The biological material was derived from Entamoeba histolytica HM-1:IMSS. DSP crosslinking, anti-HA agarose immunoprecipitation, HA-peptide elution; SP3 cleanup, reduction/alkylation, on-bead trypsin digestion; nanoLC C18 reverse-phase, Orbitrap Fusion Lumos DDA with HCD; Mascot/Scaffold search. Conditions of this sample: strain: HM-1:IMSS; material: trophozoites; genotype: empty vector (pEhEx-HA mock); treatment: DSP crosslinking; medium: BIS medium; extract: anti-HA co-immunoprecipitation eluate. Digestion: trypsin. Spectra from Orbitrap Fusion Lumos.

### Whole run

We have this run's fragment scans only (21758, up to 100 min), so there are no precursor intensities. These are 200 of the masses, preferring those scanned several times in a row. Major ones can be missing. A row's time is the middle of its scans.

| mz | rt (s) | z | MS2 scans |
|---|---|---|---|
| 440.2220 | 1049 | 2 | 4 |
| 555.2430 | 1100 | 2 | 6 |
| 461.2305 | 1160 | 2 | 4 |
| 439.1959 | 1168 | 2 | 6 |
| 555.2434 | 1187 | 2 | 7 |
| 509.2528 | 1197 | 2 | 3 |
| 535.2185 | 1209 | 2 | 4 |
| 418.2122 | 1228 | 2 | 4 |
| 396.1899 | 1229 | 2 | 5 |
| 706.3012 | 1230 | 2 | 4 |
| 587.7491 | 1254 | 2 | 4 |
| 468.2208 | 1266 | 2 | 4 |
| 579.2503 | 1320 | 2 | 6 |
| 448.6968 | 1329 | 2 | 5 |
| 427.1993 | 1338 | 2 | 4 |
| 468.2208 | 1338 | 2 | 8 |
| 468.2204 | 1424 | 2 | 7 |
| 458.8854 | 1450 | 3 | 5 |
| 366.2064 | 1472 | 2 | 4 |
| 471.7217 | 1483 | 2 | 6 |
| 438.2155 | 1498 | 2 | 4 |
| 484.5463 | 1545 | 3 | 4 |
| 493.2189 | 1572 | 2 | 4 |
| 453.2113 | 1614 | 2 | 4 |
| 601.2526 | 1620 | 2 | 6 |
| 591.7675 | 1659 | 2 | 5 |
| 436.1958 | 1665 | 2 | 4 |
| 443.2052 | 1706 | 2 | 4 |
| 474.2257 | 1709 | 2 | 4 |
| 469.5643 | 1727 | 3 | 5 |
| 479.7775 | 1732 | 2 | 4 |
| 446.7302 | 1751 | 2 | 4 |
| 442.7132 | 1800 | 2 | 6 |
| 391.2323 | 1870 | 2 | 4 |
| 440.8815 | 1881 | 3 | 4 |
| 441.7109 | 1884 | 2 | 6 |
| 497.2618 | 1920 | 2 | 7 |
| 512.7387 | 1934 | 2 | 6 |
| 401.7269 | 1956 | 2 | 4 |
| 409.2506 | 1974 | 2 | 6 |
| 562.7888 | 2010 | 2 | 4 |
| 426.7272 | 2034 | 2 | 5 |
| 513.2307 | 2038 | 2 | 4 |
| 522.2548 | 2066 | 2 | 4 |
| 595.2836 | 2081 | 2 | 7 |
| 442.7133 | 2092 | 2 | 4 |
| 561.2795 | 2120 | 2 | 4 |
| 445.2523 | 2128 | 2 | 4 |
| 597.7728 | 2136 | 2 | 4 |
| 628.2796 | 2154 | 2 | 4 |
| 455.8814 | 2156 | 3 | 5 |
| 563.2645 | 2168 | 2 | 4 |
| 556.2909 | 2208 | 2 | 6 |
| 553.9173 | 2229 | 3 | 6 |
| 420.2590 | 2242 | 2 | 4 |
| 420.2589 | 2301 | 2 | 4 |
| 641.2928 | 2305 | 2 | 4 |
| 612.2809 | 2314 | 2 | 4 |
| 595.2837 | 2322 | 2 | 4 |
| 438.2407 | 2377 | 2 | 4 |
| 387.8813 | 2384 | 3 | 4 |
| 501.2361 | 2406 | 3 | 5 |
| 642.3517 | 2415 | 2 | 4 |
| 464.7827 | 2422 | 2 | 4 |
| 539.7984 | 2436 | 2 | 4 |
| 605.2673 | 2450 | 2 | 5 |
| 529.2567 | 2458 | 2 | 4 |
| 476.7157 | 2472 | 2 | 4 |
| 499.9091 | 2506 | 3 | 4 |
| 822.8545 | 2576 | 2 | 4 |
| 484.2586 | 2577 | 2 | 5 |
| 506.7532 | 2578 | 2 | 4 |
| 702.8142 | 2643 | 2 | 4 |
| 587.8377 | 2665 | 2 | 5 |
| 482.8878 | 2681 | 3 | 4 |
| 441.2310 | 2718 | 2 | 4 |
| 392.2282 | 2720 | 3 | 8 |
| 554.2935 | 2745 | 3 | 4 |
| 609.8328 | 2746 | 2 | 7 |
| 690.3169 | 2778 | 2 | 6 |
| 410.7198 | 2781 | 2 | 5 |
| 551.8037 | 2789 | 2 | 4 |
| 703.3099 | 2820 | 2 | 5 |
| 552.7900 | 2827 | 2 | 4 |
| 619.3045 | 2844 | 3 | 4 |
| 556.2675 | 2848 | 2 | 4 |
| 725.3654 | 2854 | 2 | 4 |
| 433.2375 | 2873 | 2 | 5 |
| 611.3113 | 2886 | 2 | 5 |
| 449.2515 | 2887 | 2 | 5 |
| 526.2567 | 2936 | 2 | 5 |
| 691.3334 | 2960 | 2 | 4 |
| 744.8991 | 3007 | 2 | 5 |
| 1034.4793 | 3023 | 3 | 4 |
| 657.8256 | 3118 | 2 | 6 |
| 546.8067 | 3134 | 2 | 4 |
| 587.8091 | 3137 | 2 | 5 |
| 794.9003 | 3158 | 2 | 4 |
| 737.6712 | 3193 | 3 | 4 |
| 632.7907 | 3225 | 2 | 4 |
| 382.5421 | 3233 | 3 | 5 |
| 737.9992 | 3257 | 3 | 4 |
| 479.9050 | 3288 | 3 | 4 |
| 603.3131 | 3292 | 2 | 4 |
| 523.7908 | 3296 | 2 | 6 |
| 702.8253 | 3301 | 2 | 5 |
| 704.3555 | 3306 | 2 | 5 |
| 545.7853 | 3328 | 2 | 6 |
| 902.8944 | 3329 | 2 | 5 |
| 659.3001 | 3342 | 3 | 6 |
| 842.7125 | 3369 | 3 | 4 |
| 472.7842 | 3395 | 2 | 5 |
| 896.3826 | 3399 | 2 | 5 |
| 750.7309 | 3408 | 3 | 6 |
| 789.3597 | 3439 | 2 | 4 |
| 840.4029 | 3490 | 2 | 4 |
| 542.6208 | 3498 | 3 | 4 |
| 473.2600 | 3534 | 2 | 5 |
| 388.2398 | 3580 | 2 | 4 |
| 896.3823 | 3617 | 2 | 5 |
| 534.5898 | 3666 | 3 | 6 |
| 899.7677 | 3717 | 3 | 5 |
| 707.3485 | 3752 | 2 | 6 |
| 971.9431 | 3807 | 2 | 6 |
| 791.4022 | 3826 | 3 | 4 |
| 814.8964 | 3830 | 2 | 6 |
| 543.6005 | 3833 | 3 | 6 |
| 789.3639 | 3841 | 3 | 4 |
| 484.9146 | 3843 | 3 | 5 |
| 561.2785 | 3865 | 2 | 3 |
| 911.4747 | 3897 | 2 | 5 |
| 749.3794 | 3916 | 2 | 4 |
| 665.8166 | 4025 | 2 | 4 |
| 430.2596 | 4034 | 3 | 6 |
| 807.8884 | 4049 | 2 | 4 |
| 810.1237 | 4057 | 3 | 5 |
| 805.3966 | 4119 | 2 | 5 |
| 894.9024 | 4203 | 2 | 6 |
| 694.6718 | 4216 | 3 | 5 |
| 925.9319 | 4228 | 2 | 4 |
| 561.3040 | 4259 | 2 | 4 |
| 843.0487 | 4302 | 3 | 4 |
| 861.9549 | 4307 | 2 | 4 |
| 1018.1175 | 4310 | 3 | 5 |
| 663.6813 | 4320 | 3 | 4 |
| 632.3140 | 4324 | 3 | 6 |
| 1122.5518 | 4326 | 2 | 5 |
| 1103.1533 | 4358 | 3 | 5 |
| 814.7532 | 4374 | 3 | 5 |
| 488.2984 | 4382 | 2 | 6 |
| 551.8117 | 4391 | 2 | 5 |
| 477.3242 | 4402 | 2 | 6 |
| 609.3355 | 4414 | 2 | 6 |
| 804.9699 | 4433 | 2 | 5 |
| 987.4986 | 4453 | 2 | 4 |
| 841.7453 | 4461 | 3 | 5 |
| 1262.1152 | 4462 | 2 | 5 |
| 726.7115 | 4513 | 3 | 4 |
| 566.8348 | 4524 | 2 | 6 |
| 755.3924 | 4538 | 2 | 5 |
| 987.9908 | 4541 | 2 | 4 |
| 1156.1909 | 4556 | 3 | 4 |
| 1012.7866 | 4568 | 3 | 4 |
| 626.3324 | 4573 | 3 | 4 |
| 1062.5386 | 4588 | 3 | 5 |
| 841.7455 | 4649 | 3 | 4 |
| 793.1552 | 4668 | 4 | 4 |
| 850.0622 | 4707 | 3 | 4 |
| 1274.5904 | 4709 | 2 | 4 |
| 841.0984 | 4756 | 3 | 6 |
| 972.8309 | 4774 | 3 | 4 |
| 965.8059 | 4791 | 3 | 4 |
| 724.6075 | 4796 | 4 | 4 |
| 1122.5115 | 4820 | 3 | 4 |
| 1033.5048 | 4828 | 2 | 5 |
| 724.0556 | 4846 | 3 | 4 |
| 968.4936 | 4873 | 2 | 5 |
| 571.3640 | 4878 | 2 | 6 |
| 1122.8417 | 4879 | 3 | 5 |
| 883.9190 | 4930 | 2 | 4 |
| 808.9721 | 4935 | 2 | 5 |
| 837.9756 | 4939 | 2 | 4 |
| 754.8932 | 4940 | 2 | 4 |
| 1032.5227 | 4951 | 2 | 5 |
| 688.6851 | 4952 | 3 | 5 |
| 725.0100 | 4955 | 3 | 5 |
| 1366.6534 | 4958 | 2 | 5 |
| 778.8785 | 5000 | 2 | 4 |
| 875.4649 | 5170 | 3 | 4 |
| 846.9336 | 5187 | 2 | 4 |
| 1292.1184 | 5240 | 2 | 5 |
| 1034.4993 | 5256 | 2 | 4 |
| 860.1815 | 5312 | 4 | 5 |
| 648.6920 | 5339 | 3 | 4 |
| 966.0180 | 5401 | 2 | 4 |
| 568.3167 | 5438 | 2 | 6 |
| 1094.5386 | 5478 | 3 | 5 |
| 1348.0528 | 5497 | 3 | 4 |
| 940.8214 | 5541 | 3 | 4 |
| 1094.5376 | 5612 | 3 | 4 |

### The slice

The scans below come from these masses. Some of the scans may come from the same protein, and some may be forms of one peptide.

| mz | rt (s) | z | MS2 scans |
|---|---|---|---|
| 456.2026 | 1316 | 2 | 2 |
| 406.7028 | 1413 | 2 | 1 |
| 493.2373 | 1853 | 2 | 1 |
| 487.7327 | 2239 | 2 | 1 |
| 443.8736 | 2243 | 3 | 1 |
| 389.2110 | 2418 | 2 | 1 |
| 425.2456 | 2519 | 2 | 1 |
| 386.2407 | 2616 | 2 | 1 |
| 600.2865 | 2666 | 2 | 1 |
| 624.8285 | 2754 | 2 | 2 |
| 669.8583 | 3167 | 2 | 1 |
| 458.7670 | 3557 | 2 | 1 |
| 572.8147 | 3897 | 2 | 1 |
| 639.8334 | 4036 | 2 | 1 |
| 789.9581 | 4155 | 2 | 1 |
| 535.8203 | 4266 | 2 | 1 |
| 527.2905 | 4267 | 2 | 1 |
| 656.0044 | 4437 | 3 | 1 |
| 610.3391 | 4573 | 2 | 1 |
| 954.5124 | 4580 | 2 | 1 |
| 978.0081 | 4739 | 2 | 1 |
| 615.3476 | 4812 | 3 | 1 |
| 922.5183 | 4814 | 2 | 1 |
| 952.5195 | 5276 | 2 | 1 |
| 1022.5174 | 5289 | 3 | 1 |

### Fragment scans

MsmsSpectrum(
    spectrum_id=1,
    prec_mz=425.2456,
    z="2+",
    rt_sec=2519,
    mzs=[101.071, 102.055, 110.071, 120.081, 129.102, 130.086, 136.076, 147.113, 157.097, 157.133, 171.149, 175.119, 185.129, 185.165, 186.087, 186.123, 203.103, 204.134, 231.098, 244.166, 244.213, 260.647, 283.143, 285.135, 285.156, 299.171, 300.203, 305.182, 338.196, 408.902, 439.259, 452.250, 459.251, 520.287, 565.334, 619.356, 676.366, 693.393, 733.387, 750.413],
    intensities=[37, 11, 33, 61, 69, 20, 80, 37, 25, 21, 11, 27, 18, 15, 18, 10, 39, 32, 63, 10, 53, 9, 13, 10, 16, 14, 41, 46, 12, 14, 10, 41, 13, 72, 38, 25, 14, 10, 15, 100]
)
Interpreted peaks: 147.113 y1 +K, 204.134 y2 +G, 305.182 y3 +T, 452.250 y4 +F, 565.334 y5 +L, 693.393 y6 +Q, 750.413 y7 +G, 157.097 b2 +VG, 285.156 b3 +Q, 130.086 y1-NH3, 186.123 y2-H2O, 676.366 y6-NH3, 338.196 y6-H2O++, 733.387 y7-NH3, 129.102 a2, 186.087 internal GQ, 299.171 internal GQL, 101.071 Imm-Q, 120.081 Imm-F
Peptide call: VGQLFTGK
Confidence: confident, 99%
Protein: WW domain-containing protein (EHI_068340, C4LU27)

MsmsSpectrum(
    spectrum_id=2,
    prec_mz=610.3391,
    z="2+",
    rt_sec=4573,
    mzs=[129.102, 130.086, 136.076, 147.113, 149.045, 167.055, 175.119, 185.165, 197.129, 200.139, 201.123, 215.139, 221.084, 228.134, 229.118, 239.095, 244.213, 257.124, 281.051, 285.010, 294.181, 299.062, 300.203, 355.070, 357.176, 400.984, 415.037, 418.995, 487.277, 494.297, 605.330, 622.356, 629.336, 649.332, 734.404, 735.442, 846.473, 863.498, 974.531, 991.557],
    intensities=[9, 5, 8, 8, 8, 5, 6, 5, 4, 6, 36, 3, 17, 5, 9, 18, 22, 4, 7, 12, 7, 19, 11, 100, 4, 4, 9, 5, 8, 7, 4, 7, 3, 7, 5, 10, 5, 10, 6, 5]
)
Interpreted peaks: 147.113 y1 +K, 294.181 y2 +F, 494.297 y4 +SL, 622.356 y5 +Q, 735.442 y6 +I, 863.498 y7 +Q, 991.557 y8 +Q, 229.118 b2 +DL, 357.176 b3 +Q, 129.102 y1-H2O, 130.086 y1-NH3, 605.330 y5-NH3, 846.473 y7-NH3, 974.531 y8-NH3, 487.277 y8-H2O++, 201.123 a2
Peptide call: DLQQIQSLFK
Confidence: confident, 99%
Protein: Conserved oligomeric Golgi complex subunit 4 C-terminal domain-containing protein (EHI_063680, C4MAZ4)

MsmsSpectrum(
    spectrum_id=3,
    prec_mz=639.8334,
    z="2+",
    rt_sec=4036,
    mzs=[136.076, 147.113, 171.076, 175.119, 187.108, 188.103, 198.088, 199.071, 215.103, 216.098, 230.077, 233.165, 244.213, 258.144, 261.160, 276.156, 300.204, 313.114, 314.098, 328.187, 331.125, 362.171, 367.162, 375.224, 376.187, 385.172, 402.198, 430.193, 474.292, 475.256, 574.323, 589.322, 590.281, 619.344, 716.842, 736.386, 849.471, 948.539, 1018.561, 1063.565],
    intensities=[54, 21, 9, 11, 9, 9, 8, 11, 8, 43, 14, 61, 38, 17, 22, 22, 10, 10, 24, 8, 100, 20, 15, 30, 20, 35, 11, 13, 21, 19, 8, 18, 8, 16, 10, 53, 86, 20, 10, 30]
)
Interpreted peaks: 147.113 y1 +K, 276.156 y2 +E, 375.224 y3 +V, 474.292 y4 +V, 589.322 y5 +D, 736.386 y6 +F, 849.471 y7 +L, 948.539 y8 +V, 1063.565 y9 +D, 216.098 b2 +TN, 331.125 b3 +D, 430.193 b4 +V, 258.144 y2-H2O, 198.088 b2-H2O, 199.071 b2-NH3, 313.114 b3-H2O, 314.098 b3-NH3, 188.103 a2, 402.198 a4, 187.108 internal DV-CO, 215.103 internal DV, 230.077 internal ND, 233.165 internal LF-CO, 261.160 internal LF, 328.187 internal DVL, 362.171 internal FDV, 376.187 internal LFD, 475.256 internal DVLF
Peptide call: TNDVLFDVVEK
Confidence: confident, 99%
Protein: START domain-containing protein (EHI_178560, C4LUS2)

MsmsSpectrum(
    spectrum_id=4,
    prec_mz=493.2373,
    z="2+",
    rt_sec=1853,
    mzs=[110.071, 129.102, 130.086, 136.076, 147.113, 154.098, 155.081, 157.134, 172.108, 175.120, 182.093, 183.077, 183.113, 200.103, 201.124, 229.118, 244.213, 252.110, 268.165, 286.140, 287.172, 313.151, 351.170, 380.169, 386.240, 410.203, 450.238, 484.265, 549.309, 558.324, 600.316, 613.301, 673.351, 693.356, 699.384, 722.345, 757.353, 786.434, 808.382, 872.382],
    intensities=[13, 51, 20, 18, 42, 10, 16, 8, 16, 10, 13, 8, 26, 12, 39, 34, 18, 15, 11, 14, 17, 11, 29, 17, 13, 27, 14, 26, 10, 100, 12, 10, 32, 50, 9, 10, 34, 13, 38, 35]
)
Interpreted peaks: 147.113 y1 +K, 351.170 y3 +GM(ox), 450.238 y4 +V, 613.301 y5 +Y, 757.353 y7 +GS, 872.382 y8 +D, 229.118 b2 +LD, 286.140 b3 +G, 129.102 y1-H2O, 130.086 y1-NH3, 287.172 y3-CH4SO, 386.240 y4-CH4SO, 693.356 y7-CH4SO, 808.382 y8-CH4SO, 201.124 a2, 136.076 Imm-Y
Peptide call: LDGSYVGM(ox)K
Confidence: confident, 99%
Protein: Importin alpha re-exporter, putative (EHI_111750, C4M573)

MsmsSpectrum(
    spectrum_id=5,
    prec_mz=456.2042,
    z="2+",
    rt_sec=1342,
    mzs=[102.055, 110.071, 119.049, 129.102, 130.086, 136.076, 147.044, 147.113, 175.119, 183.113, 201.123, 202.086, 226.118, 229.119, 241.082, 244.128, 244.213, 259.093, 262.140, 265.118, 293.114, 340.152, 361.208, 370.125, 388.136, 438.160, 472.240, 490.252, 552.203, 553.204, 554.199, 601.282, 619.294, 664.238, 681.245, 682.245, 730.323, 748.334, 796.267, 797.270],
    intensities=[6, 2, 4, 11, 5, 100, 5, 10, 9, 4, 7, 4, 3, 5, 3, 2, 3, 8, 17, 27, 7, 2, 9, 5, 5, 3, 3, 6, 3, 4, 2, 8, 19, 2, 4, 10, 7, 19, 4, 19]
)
Interpreted peaks: 147.113 y1 +K, 262.140 y2 +D, 361.208 y3 +V, 490.252 y4 +E, 619.294 y5 +E, 748.334 y6 +E, 293.114 b2 +YE, 129.102 y1-H2O, 130.086 y1-NH3, 244.128 y2-H2O, 472.240 y4-H2O, 601.282 y5-H2O, 730.323 y6-H2O, 265.118 a2, 201.123 internal EV-CO, 229.119 internal EV, 241.082 internal EE-H2O, 259.093 internal EE, 370.125 internal EEE-H2O, 388.136 internal EEE, 102.055 Imm-E, 136.076 Imm-Y
Peptide call: YEEEVDK
Confidence: confident, 99%
Protein: WW domain-containing protein (EHI_068340, C4LU27)

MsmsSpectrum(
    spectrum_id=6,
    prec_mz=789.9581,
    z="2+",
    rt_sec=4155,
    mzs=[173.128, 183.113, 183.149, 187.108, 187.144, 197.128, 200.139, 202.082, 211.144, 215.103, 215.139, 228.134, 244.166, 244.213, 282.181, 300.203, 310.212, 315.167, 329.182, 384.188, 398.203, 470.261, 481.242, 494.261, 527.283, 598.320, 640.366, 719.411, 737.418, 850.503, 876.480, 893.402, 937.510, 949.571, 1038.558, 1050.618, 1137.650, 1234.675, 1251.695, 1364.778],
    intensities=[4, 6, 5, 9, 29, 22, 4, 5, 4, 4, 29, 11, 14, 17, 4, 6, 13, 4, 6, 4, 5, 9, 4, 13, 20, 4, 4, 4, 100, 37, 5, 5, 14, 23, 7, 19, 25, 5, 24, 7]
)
Interpreted peaks: 244.166 y2 +PK, 470.261 y4 +PE, 527.283 y5 +G, 640.366 y6 +L, 737.418 y7 +P, 850.503 y8 +I, 949.571 y9 +V, 1050.618 y10 +T, 1137.650 y11 +S, 1251.695 y12 +N, 1364.778 y13 +L, 215.139 b2 +IT, 719.411 y7-H2O, 1234.675 y12-NH3, 197.128 b2-H2O, 310.212 b3-H2O, 187.144 a2, 183.149 internal IP-CO, 200.139 internal LN-CO, 202.082 internal NS, 211.144 internal IP, 228.134 internal LN, 315.167 internal LNS, 329.182 internal TLN, 494.261 internal PLGPE
Peptide call: ITLNSTVIPLGPEPK
Confidence: confident, 99%
Protein: WW domain-containing protein (EHI_068340, C4LU27)

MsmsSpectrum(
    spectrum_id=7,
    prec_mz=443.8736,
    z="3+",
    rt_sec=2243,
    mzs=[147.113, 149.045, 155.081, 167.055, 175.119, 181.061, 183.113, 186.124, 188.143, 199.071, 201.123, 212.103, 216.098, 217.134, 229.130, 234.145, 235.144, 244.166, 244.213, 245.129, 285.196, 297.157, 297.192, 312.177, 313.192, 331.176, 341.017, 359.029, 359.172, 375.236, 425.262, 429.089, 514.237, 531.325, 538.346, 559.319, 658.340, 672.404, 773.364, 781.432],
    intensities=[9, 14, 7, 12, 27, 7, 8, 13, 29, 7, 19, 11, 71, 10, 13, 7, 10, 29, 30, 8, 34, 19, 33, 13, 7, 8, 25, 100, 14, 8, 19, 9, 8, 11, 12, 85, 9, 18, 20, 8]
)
Interpreted peaks: 175.119 y1 +R, 312.177 y2 +H, 425.262 y3 +I, 538.346 y4 +I, 781.432 y6 +NE, 201.123 a2
Peptide call: LDC(cam)C(cam)NEIIHR
Confidence: probable, 90%
Protein: START domain-containing protein (EHI_178560, C4LUS2)

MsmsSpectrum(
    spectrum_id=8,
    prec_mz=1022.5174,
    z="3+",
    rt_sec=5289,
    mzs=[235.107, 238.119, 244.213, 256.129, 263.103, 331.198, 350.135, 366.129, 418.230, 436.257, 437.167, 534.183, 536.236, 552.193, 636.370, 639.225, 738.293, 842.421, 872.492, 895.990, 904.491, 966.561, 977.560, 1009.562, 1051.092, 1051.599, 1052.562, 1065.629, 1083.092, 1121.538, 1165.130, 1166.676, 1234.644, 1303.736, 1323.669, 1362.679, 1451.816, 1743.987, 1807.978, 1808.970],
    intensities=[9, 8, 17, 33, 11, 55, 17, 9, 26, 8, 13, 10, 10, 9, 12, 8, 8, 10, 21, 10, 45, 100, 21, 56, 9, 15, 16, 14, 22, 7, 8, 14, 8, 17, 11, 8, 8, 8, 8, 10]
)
Interpreted peaks: 331.198 y3 +PSK, 418.230 y4 +S, 966.561 y9, 1065.629 y10 +V, 1166.676 y11 +T, 1303.736 y12 +H, 1807.978 y16, 904.491 y16++, 1009.562 y18++ +PL, 1083.092 y19++ +F, 536.236 b5, 738.293 b7 +SD, 1743.987 y16-CH4SO, 872.492 y16-CH4SO++, 977.560 y18-CH4SO++, 1051.092 y19-CH4SO++, 256.129 b3-H2O, 235.107 internal SF, 263.103 internal FD, 350.135 internal SFD, 366.129 internal SDY, 436.257 internal PPLQ, 437.167 internal SSFD, 636.370 internal PPLQLS, 1051.599 y19-CH4SO++ isotope, 1808.970 y16 isotope
Peptide call: VSSFDSDYFPLPM(ox)LFHTVPPLQLSPSK
Confidence: probable, 90%
Protein: WW domain-containing protein (EHI_068340, C4LU27)

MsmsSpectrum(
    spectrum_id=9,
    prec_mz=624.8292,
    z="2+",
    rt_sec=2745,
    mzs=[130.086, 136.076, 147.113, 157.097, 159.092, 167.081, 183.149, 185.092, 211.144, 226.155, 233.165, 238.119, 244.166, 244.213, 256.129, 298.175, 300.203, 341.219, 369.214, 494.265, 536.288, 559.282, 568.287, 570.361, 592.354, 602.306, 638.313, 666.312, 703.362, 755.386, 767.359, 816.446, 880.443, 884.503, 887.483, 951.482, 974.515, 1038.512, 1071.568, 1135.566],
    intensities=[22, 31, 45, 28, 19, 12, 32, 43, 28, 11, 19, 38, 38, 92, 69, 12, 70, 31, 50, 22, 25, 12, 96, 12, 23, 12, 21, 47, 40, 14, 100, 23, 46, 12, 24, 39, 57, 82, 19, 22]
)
Interpreted peaks: 147.113 y1 +K, 494.265 y4 +TM(ox)V, 666.312 y6 +GD, 767.359 y7 +T, 880.443 y8 +L, 951.482 y9 +A, 1038.512 y10 +S, 1135.566 y11 +P, 568.287 y11++, 211.144 b2 +IP, 298.175 b3 +S, 369.214 b4 +A, 755.386 b8, 130.086 y1-NH3, 703.362 y7-CH4SO, 816.446 y8-CH4SO, 887.483 y9-CH4SO, 974.515 y10-CH4SO, 1071.568 y11-CH4SO, 536.288 y11-CH4SO++, 559.282 y11-H2O++, 183.149 a2, 341.219 a4, 157.097 internal PS-CO, 167.081 internal PS-H2O, 185.092 internal PS, 238.119 internal PSA-H2O, 256.129 internal PSA
Peptide call: IPSALTGDTM(ox)VK
Confidence: confident, 99%
Protein: START domain-containing protein (EHI_178560, C4LUS2)

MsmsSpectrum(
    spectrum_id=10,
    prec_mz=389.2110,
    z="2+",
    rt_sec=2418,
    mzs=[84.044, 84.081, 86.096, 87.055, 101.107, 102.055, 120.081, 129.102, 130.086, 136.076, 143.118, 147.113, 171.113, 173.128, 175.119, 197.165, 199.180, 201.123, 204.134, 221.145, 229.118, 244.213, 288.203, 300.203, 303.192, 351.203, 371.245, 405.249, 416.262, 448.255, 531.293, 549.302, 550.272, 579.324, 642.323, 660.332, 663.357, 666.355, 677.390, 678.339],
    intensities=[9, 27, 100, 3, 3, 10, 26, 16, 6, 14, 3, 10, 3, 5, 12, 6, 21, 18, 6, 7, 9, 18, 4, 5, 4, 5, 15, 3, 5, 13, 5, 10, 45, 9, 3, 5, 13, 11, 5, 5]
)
Interpreted peaks: 147.113 y1 +K, 204.134 y2 +G, 351.203 y3 +F, 448.255 y4 +P, 549.302 y5 +T, 678.339 y6 +E, 229.118 b2 +VE, 129.102 y1-H2O, 130.086 y1-NH3, 531.293 y5-H2O, 660.332 y6-H2O, 201.123 a2, 84.044 Imm-E-H2O, 84.081 Imm-K-NH3, 101.107 Imm-K, 102.055 Imm-E, 120.081 Imm-F
Peptide call: VETPFGK
Confidence: confident, 99%
Protein: WW domain-containing protein (EHI_068340, C4LU27)

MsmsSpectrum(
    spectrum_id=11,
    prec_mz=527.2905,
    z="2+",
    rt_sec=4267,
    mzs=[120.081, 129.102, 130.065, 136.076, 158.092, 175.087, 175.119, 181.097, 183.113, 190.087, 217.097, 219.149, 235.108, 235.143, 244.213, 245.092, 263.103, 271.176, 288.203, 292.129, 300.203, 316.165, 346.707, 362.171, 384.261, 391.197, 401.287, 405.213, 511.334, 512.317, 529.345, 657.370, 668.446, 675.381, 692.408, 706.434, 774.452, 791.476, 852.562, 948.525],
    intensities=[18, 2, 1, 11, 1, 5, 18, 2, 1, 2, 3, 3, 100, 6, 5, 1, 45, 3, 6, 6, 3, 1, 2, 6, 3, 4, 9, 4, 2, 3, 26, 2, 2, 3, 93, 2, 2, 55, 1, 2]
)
Interpreted peaks: 175.119 y1 +R, 288.203 y2 +I, 401.287 y3 +L, 529.345 y4 +Q, 692.408 y5 +Y, 346.707 y5++, 791.476 y6 +V, 263.103 b2 +DF, 362.171 b3 +V, 158.092 y1-NH3, 271.176 y2-NH3, 384.261 y3-NH3, 511.334 y4-H2O, 512.317 y4-NH3, 675.381 y5-NH3, 774.452 y6-NH3, 245.092 b2-H2O, 235.108 a2, 292.129 internal YQ, 391.197 internal VYQ, 405.213 internal YQL, 120.081 Imm-F, 136.076 Imm-Y
Peptide call: DFVYQLIR
Confidence: confident, 99%
Protein: START domain-containing protein (EHI_178560, C4LUS2)

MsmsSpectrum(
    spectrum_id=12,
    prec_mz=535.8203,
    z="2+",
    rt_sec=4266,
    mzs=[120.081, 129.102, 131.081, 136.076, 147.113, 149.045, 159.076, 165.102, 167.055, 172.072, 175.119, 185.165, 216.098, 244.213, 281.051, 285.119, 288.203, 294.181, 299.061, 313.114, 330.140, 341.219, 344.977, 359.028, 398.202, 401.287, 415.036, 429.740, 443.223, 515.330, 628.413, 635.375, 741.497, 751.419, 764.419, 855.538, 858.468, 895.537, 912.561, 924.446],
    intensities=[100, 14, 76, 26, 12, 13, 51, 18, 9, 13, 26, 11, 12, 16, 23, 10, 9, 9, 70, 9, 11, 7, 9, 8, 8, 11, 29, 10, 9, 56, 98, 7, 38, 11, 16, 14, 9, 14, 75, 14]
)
Interpreted peaks: 175.119 y1 +R, 288.203 y2 +I, 401.287 y3 +L, 515.330 y4 +N, 628.413 y5 +L, 741.497 y6 +L, 855.538 y7 +N, 912.561 y8 +G, 159.076 b2 +SA, 216.098 b3 +G, 330.140 b4 +N, 443.223 b5 +L, 895.537 y8-NH3, 313.114 b4-NH3, 131.081 a2, 172.072 internal GN, 341.219 internal NLL
Peptide call: SAGNLLNLIR
Confidence: confident, 99%
Protein: Importin alpha re-exporter, putative (EHI_111750, C4M573)

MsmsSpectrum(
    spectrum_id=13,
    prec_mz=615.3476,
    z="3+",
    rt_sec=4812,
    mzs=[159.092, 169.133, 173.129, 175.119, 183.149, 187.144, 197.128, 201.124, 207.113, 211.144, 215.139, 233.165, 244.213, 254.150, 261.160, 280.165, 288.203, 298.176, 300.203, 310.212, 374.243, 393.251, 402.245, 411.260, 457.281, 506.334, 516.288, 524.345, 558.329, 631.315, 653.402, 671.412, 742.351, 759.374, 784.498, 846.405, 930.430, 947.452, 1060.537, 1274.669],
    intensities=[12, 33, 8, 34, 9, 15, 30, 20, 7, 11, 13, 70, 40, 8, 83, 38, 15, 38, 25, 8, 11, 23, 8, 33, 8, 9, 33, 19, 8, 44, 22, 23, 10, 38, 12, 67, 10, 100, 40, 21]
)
Interpreted peaks: 175.119 y1 +R, 288.203 y2 +I, 402.245 y3 +N, 516.288 y4 +N, 631.315 y5 +D, 759.374 y6 +Q, 846.405 y7 +S, 947.452 y8 +T, 1060.537 y9 +I, 1274.669 y11 +TI, 261.160 b2 +IF, 374.243 b3 +I, 671.412 b6 +PVT, 784.498 b7 +I, 742.351 y6-NH3, 930.430 y8-NH3, 653.402 b6-H2O, 233.165 a2, 169.133 internal PV-CO, 173.129 internal VT-CO, 183.149 internal IP-CO, 187.144 internal TI-CO, 197.128 internal PV, 201.124 internal VT, 211.144 internal IP, 215.139 internal TI, 280.165 internal PVT-H2O, 298.176 internal PVT, 310.212 internal IPV, 411.260 internal IPVT, 457.281 internal FIPV, 524.345 internal PVTII
Peptide call: IFIPVTIITSQDNNIR
Confidence: confident, 99%
Protein: WW domain-containing protein (EHI_068340, C4LU27)

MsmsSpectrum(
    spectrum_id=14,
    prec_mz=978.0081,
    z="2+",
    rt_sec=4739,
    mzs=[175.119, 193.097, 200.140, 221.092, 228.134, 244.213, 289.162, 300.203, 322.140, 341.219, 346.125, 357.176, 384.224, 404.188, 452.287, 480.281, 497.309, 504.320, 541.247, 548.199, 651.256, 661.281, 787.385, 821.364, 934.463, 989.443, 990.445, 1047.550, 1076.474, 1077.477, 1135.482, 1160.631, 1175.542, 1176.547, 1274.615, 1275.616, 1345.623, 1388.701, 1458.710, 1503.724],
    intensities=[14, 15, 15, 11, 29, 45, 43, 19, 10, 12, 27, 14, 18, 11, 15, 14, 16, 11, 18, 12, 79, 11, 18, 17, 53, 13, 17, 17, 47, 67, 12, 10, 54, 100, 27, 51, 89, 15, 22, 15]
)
Interpreted peaks: 651.256 y5, 821.364 y7 +GL, 1135.482 y10 +NAE, 1345.623 y12 +PI, 1458.710 y13 +L, 384.224 b4, 497.309 b5 +I, 480.281 b5-NH3, 341.219 internal LNI
Peptide call: GVLNILPINAEGLPC(cam)C(cam)SK
Confidence: probable, 90%
Protein: WW domain-containing protein (EHI_068340, C4LU27)

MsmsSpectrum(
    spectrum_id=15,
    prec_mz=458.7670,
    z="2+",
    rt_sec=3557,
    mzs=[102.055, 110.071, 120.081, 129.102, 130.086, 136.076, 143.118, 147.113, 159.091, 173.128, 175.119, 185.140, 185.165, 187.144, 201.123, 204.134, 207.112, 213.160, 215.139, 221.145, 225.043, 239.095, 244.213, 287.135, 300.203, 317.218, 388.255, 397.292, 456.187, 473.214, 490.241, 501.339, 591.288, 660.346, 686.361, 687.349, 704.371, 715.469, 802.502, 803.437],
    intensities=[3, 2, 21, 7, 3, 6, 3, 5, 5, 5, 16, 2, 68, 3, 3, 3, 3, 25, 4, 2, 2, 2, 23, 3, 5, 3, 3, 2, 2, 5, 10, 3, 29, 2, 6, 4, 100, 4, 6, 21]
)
Interpreted peaks: 175.119 y1 +R, 490.241 y3 +WE, 591.288 y4 +T, 704.371 y5 +L, 803.437 y6 +V, 213.160 b2 +IV, 287.135 y2-NH3, 473.214 y3-NH3, 686.361 y5-H2O, 687.349 y5-NH3, 185.165 a2, 187.144 internal LT-CO, 215.139 internal LT, 102.055 Imm-E, 159.091 Imm-W
Peptide call: IVLTWER
Confidence: confident, 99%
Protein: WW domain-containing protein (EHI_068340, C4LU27)

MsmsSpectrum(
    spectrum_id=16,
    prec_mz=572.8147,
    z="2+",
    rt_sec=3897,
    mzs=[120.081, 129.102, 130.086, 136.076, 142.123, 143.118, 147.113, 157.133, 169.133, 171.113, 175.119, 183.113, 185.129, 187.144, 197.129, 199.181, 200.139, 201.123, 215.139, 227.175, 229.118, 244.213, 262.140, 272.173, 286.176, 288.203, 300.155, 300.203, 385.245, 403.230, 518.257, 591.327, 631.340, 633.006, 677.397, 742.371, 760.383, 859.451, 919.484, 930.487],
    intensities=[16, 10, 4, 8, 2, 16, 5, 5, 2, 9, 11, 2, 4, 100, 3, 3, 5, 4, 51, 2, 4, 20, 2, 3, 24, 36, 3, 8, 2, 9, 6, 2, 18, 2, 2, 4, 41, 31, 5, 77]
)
Interpreted peaks: 175.119 y1 +R, 288.203 y2 +L, 403.230 y3 +D, 518.257 y4 +D, 631.340 y5 +L, 760.383 y6 +E, 859.451 y7 +V, 930.487 y8 +A, 215.139 b2 +TL, 286.176 b3 +A, 385.245 b4 +V, 742.371 y6-H2O, 197.129 b2-H2O, 187.144 a2, 143.118 internal AV-CO, 157.133 internal LA-CO, 171.113 internal AV, 185.129 internal LA, 201.123 internal VE-CO, 229.118 internal VE, 300.155 internal AVE
Peptide call: TLAVELDDLR
Confidence: confident, 99%
Protein: WW domain-containing protein (EHI_068340, C4LU27)

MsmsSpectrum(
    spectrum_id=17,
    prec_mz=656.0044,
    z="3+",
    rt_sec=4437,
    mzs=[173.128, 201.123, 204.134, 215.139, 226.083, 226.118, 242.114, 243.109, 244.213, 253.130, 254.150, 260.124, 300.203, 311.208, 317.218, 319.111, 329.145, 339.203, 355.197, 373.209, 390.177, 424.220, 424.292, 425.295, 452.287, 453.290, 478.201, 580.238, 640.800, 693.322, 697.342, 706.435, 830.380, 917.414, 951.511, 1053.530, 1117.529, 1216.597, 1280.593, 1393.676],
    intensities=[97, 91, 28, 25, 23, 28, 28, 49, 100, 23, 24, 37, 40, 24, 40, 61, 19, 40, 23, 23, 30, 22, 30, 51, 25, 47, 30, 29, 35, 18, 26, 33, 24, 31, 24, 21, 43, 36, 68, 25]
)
Interpreted peaks: 204.134 y2 +GK, 580.238 y5 +DM(ox)N, 693.322 y6 +I, 830.380 y7 +H, 917.414 y8 +S, 1117.529 y10 +SL, 1280.593 y11 +Y, 640.800 y11++, 1393.676 y12 +I, 697.342 y12++, 201.123 b2 +IS, 1053.530 y10-CH4SO, 1216.597 y11-CH4SO, 173.128 a2, 242.114 internal TGT-H2O, 260.124 internal TGT, 373.209 internal TGTL
Peptide call: ISTGTLIYSLSHIDM(ox)NGK
Confidence: confident, 99%
Protein: START domain-containing protein (EHI_178560, C4LUS2)

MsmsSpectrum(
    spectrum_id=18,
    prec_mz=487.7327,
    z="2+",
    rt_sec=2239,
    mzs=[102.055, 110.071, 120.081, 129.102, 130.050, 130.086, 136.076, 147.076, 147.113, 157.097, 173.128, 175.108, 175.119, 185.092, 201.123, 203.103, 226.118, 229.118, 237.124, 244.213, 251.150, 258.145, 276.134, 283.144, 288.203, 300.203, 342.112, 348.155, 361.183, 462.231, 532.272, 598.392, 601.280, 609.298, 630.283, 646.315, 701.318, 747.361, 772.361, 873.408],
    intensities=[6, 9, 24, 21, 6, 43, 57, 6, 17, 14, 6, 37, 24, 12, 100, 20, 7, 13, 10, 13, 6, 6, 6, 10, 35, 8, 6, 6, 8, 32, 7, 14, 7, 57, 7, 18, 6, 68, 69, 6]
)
Interpreted peaks: 175.119 y1 +R, 361.183 y3 +GE, 462.231 y4 +T, 609.298 y5 +F, 772.361 y6 +Y, 873.408 y7 +T, 203.103 b2 +TT, 185.092 b2-H2O, 348.155 b3-H2O, 175.108 a2, 102.055 Imm-E, 120.081 Imm-F, 136.076 Imm-Y
Peptide call: TTYFTGER
Confidence: confident, 99%
Protein: WW domain-containing protein (EHI_068340, C4LU27)

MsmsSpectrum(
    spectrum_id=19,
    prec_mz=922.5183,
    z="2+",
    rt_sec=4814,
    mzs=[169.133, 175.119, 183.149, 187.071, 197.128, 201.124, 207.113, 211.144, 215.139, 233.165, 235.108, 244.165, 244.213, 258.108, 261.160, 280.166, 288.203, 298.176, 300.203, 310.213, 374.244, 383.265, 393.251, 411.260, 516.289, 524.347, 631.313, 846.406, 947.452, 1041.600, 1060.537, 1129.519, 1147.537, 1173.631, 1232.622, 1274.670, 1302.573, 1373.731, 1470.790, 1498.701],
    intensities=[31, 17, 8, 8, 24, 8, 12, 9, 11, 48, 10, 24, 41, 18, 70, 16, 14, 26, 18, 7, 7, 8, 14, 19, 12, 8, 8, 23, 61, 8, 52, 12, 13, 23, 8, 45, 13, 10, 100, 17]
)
The same neutral mass as scan 13, in a different charge state and at about the same time. The peaks in common include that scan's y1, y2, y4, y5, y7, y8, y9 and y11.
Interpreted peaks: 175.119 y1 +R, 288.203 y2 +I, 516.289 y4 +NN, 631.313 y5 +D, 846.406 y7 +SQ, 947.452 y8 +T, 1060.537 y9 +I, 1173.631 y10 +I, 1274.670 y11 +T, 1373.731 y12 +V, 1470.790 y13 +P, 261.160 b2 +IF, 374.244 b3 +I, 233.165 a2, 169.133 internal PV-CO, 183.149 internal IP-CO, 197.128 internal PV, 201.124 internal VT, 211.144 internal IP, 215.139 internal TI, 280.166 internal PVT-H2O, 298.176 internal PVT, 310.213 internal IPV, 411.260 internal IPVT, 524.347 internal PVTII
Peptide call: IFIPVTIITSQDNNIR
Confidence: confident, 99%
Protein: WW domain-containing protein (EHI_068340, C4LU27)

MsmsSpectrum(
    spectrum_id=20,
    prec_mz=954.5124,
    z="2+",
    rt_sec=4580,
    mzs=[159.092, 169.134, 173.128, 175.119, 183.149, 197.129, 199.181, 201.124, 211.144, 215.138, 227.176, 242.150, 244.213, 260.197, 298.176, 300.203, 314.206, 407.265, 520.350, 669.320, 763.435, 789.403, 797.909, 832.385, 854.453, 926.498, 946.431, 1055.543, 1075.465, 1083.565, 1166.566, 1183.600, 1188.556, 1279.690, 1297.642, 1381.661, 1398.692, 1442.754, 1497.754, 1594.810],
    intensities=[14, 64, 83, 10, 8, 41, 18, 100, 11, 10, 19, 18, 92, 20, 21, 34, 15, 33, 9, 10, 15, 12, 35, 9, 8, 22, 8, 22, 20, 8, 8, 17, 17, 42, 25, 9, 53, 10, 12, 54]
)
Interpreted peaks: 260.197 y2 +IK, 407.265 y3 +F, 520.350 y4 +I, 763.435 y6 +NE, 926.498 y7 +Y, 1055.543 y8 +E, 1183.600 y9 +Q, 1297.642 y10 +N, 1398.692 y11 +T, 1497.754 y12 +V, 1594.810 y13 +P, 797.909 y13++, 854.453 y14++ +L, 201.124 b2 +SI, 314.206 b3 +L, 1166.566 y9-NH3, 1381.661 y11-NH3, 789.403 y13-NH3++, 173.128 a2, 169.134 internal PV-CO, 183.149 internal LP-CO, 197.129 internal PV, 199.181 internal IL-CO, 211.144 internal LP, 227.176 internal IL, 298.176 internal PVT, 669.320 internal PVTNQE
Peptide call: SILPVTNQEYNEIFIK
Confidence: confident, 99%
Protein: Importin alpha re-exporter, putative (EHI_111750, C4M573)

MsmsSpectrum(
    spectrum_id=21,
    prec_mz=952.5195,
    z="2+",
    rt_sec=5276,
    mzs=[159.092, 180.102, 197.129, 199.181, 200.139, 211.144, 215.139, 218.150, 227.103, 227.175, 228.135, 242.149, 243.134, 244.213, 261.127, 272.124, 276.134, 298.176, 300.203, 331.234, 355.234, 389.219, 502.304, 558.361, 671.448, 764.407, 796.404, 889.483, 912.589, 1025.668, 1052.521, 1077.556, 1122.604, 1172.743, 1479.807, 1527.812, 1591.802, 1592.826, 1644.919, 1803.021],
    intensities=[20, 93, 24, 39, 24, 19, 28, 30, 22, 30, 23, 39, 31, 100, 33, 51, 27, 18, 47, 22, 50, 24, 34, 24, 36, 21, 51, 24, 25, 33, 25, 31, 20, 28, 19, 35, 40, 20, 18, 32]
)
Interpreted peaks: 218.150 y2 +AK, 331.234 y3 +I, 558.361 y5 +NI, 671.448 y6 +I, 912.589 y8 +QI, 1025.668 y9 +I, 1172.743 y10 +F, 261.127 b2 +IM(ox), 200.139 y2-H2O, 197.129 b2-CH4SO
Peptide call: IM(ox)NNDQFIQIINIIAK
Confidence: confident, 99%
Protein: Importin alpha re-exporter, putative (EHI_111750, C4M573)

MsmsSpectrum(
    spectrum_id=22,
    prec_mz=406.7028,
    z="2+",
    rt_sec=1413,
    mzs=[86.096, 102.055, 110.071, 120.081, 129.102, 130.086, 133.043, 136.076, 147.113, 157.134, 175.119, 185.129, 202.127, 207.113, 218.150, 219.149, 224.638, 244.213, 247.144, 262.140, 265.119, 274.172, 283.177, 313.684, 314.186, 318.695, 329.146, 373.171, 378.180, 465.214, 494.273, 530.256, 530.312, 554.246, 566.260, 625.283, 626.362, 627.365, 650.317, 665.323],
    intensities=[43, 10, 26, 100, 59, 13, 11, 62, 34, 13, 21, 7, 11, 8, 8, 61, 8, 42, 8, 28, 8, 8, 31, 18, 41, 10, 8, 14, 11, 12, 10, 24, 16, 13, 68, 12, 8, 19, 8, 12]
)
Interpreted peaks: 147.113 y1 +K, 218.150 y2 +A, 378.180 y3 +C(cam), 465.214 y4 +S, 566.260 y5 +T, 665.323 y6 +V, 247.144 b2 +FV, 129.102 y1-H2O, 130.086 y1-NH3, 219.149 a2, 120.081 Imm-F, 133.043 Imm-C(cam)
Peptide call: FVTSC(cam)AK
Confidence: confident, 99%
Protein: Importin alpha re-exporter, putative (EHI_111750, C4M573)

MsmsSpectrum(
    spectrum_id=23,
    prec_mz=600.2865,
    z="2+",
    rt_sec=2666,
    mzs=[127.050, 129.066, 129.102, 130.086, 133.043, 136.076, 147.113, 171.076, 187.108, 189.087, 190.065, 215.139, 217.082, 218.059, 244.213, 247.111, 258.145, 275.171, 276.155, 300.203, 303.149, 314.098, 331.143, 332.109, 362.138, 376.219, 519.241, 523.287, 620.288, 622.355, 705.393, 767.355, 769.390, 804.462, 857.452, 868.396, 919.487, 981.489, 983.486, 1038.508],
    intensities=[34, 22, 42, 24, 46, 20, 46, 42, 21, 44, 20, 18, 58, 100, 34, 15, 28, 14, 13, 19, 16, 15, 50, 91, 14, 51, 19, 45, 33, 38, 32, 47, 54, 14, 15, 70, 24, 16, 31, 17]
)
Interpreted peaks: 147.113 y1 +K, 275.171 y2 +Q, 376.219 y3 +T, 523.287 y4 +F, 622.355 y5 +V, 769.390 y6 +M(ox), 983.486 y8 +DV, 217.082 b2 +TD, 332.109 b3 +D, 129.102 y1-H2O, 130.086 y1-NH3, 258.145 y2-NH3, 705.393 y6-CH4SO, 804.462 y7-CH4SO, 919.487 y8-CH4SO, 314.098 b3-H2O, 189.087 a2, 362.138 internal DVM(ox)
Peptide call: TDDVM(ox)VFTQK
Confidence: confident, 99%
Protein: START domain-containing protein (EHI_178560, C4LUS2)

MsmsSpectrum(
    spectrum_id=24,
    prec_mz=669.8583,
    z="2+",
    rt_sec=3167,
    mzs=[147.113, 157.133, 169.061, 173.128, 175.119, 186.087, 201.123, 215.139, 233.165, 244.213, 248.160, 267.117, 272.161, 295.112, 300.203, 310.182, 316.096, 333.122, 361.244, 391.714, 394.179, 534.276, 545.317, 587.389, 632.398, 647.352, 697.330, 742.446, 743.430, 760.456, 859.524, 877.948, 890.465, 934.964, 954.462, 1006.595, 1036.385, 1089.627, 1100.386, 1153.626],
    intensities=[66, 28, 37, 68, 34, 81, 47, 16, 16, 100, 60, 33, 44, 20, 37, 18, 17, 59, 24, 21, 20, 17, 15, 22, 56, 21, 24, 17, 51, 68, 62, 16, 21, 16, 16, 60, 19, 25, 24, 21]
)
Interpreted peaks: 147.113 y1 +K, 248.160 y2 +T, 361.244 y3 +I, 632.398 y6 +GTL, 760.456 y7 +Q, 859.524 y8 +V, 1006.595 y9 +F, 1153.626 y10 +M(ox), 186.087 b2 +GQ, 333.122 b3 +M(ox), 742.446 y7-H2O, 743.430 y7-NH3, 1089.627 y10-CH4SO, 169.061 b2-NH3, 316.096 b3-NH3, 215.139 internal TL, 267.117 internal M(ox)F-CO, 272.161 internal GTL, 295.112 internal M(ox)F, 394.179 internal M(ox)FV
Peptide call: GQM(ox)FVQGTLITK
Confidence: confident, 99%
Protein: START domain-containing protein (EHI_178560, C4LUS2)

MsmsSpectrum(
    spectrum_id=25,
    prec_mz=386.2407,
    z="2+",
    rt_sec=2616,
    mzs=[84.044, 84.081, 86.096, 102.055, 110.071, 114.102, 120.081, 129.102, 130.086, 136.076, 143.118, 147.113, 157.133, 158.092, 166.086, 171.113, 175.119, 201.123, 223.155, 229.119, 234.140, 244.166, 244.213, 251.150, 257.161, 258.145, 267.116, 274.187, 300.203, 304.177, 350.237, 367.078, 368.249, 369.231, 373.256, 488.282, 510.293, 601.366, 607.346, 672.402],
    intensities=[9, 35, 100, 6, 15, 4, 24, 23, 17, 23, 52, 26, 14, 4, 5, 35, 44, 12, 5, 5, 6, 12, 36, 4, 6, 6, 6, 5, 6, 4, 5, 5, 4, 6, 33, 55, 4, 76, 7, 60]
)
Interpreted peaks: 175.119 y1 +R, 274.187 y2 +V, 373.256 y3 +V, 488.282 y4 +D, 601.366 y5 +I, 672.402 y6 +A, 171.113 b2 +VA, 158.092 y1-NH3, 257.161 y2-NH3, 143.118 a2, 201.123 internal ID-CO, 229.119 internal ID, 86.096 Imm-L/I
Peptide call: VAIDVVR
Confidence: confident, 99%
Protein: small monomeric GTPase (EHI_052150, C4M855)

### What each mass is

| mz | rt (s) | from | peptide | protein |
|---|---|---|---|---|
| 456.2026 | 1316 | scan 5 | YEEEVDK | WW domain-containing protein (C4LU27) |
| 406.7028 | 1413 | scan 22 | FVTSC(cam)AK | Importin alpha re-exporter, putative (C4M573) |
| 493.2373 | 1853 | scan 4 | LDGSYVGM(ox)K | Importin alpha re-exporter, putative (C4M573) |
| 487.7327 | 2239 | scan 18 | TTYFTGER | WW domain-containing protein (C4LU27) |
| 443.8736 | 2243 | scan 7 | LDC(cam)C(cam)NEIIHR | START domain-containing protein (C4LUS2) |
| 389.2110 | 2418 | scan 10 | VETPFGK | WW domain-containing protein (C4LU27) |
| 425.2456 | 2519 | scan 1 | VGQLFTGK | WW domain-containing protein (C4LU27) |
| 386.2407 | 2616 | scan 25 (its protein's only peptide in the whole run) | VAIDVVR | small monomeric GTPase (C4M855) (rests on one peptide) |
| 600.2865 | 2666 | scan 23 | TDDVM(ox)VFTQK | START domain-containing protein (C4LUS2) |
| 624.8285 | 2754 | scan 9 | IPSALTGDTM(ox)VK | START domain-containing protein (C4LUS2) |
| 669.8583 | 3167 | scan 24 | GQM(ox)FVQGTLITK | START domain-containing protein (C4LUS2) |
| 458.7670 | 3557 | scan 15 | IVLTWER | WW domain-containing protein (C4LU27) |
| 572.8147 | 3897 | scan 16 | TLAVELDDLR | WW domain-containing protein (C4LU27) |
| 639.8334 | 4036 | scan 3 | TNDVLFDVVEK | START domain-containing protein (C4LUS2) |
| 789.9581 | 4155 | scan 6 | ITLNSTVIPLGPEPK | WW domain-containing protein (C4LU27) |
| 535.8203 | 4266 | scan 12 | SAGNLLNLIR | Importin alpha re-exporter, putative (C4M573) |
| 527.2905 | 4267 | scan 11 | DFVYQLIR | START domain-containing protein (C4LUS2) |
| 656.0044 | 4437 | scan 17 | ISTGTLIYSLSHIDM(ox)NGK | START domain-containing protein (C4LUS2) |
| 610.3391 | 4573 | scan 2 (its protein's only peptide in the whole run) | DLQQIQSLFK | Conserved oligomeric Golgi complex subunit 4 C-terminal domain-containing protein (C4MAZ4) (rests on one peptide) |
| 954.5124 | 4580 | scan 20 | SILPVTNQEYNEIFIK | Importin alpha re-exporter, putative (C4M573) |
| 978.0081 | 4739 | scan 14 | GVLNILPINAEGLPC(cam)C(cam)SK | WW domain-containing protein (C4LU27) |
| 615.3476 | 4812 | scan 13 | IFIPVTIITSQDNNIR | WW domain-containing protein (C4LU27) |
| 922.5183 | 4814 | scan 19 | IFIPVTIITSQDNNIR | WW domain-containing protein (C4LU27) |
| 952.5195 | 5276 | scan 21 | IM(ox)NNDQFIQIINIIAK | Importin alpha re-exporter, putative (C4M573) |
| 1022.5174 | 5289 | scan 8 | VSSFDSDYFPLPM(ox)LFHTVPPLQLSPSK | WW domain-containing protein (C4LU27) |

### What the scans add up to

- Scans 1, 5, 6, 8, 10, 13, 14, 15, 16, 18 and 19: 10 peptides of WW domain-containing protein (EHI_068340, C4LU27). These scans cover residues 168-201, 212-219, 252-266, 305-320, 441-458, 491-500, 592-598, 618-624 and 646-653 of its 800 residues.
- Scans 3, 7, 9, 11, 17, 23 and 24: 7 peptides of START domain-containing protein (EHI_178560, C4LUS2). These scans cover residues 31-40, 78-98, 109-116 and 145-186 of its 226 residues.
- Scans 4, 12, 20, 21 and 22: 5 peptides of Importin alpha re-exporter, putative (EHI_111750, C4M573). These scans cover residues 302-317, 351-360, 441-456, 569-577 and 651-657 of its 889 residues.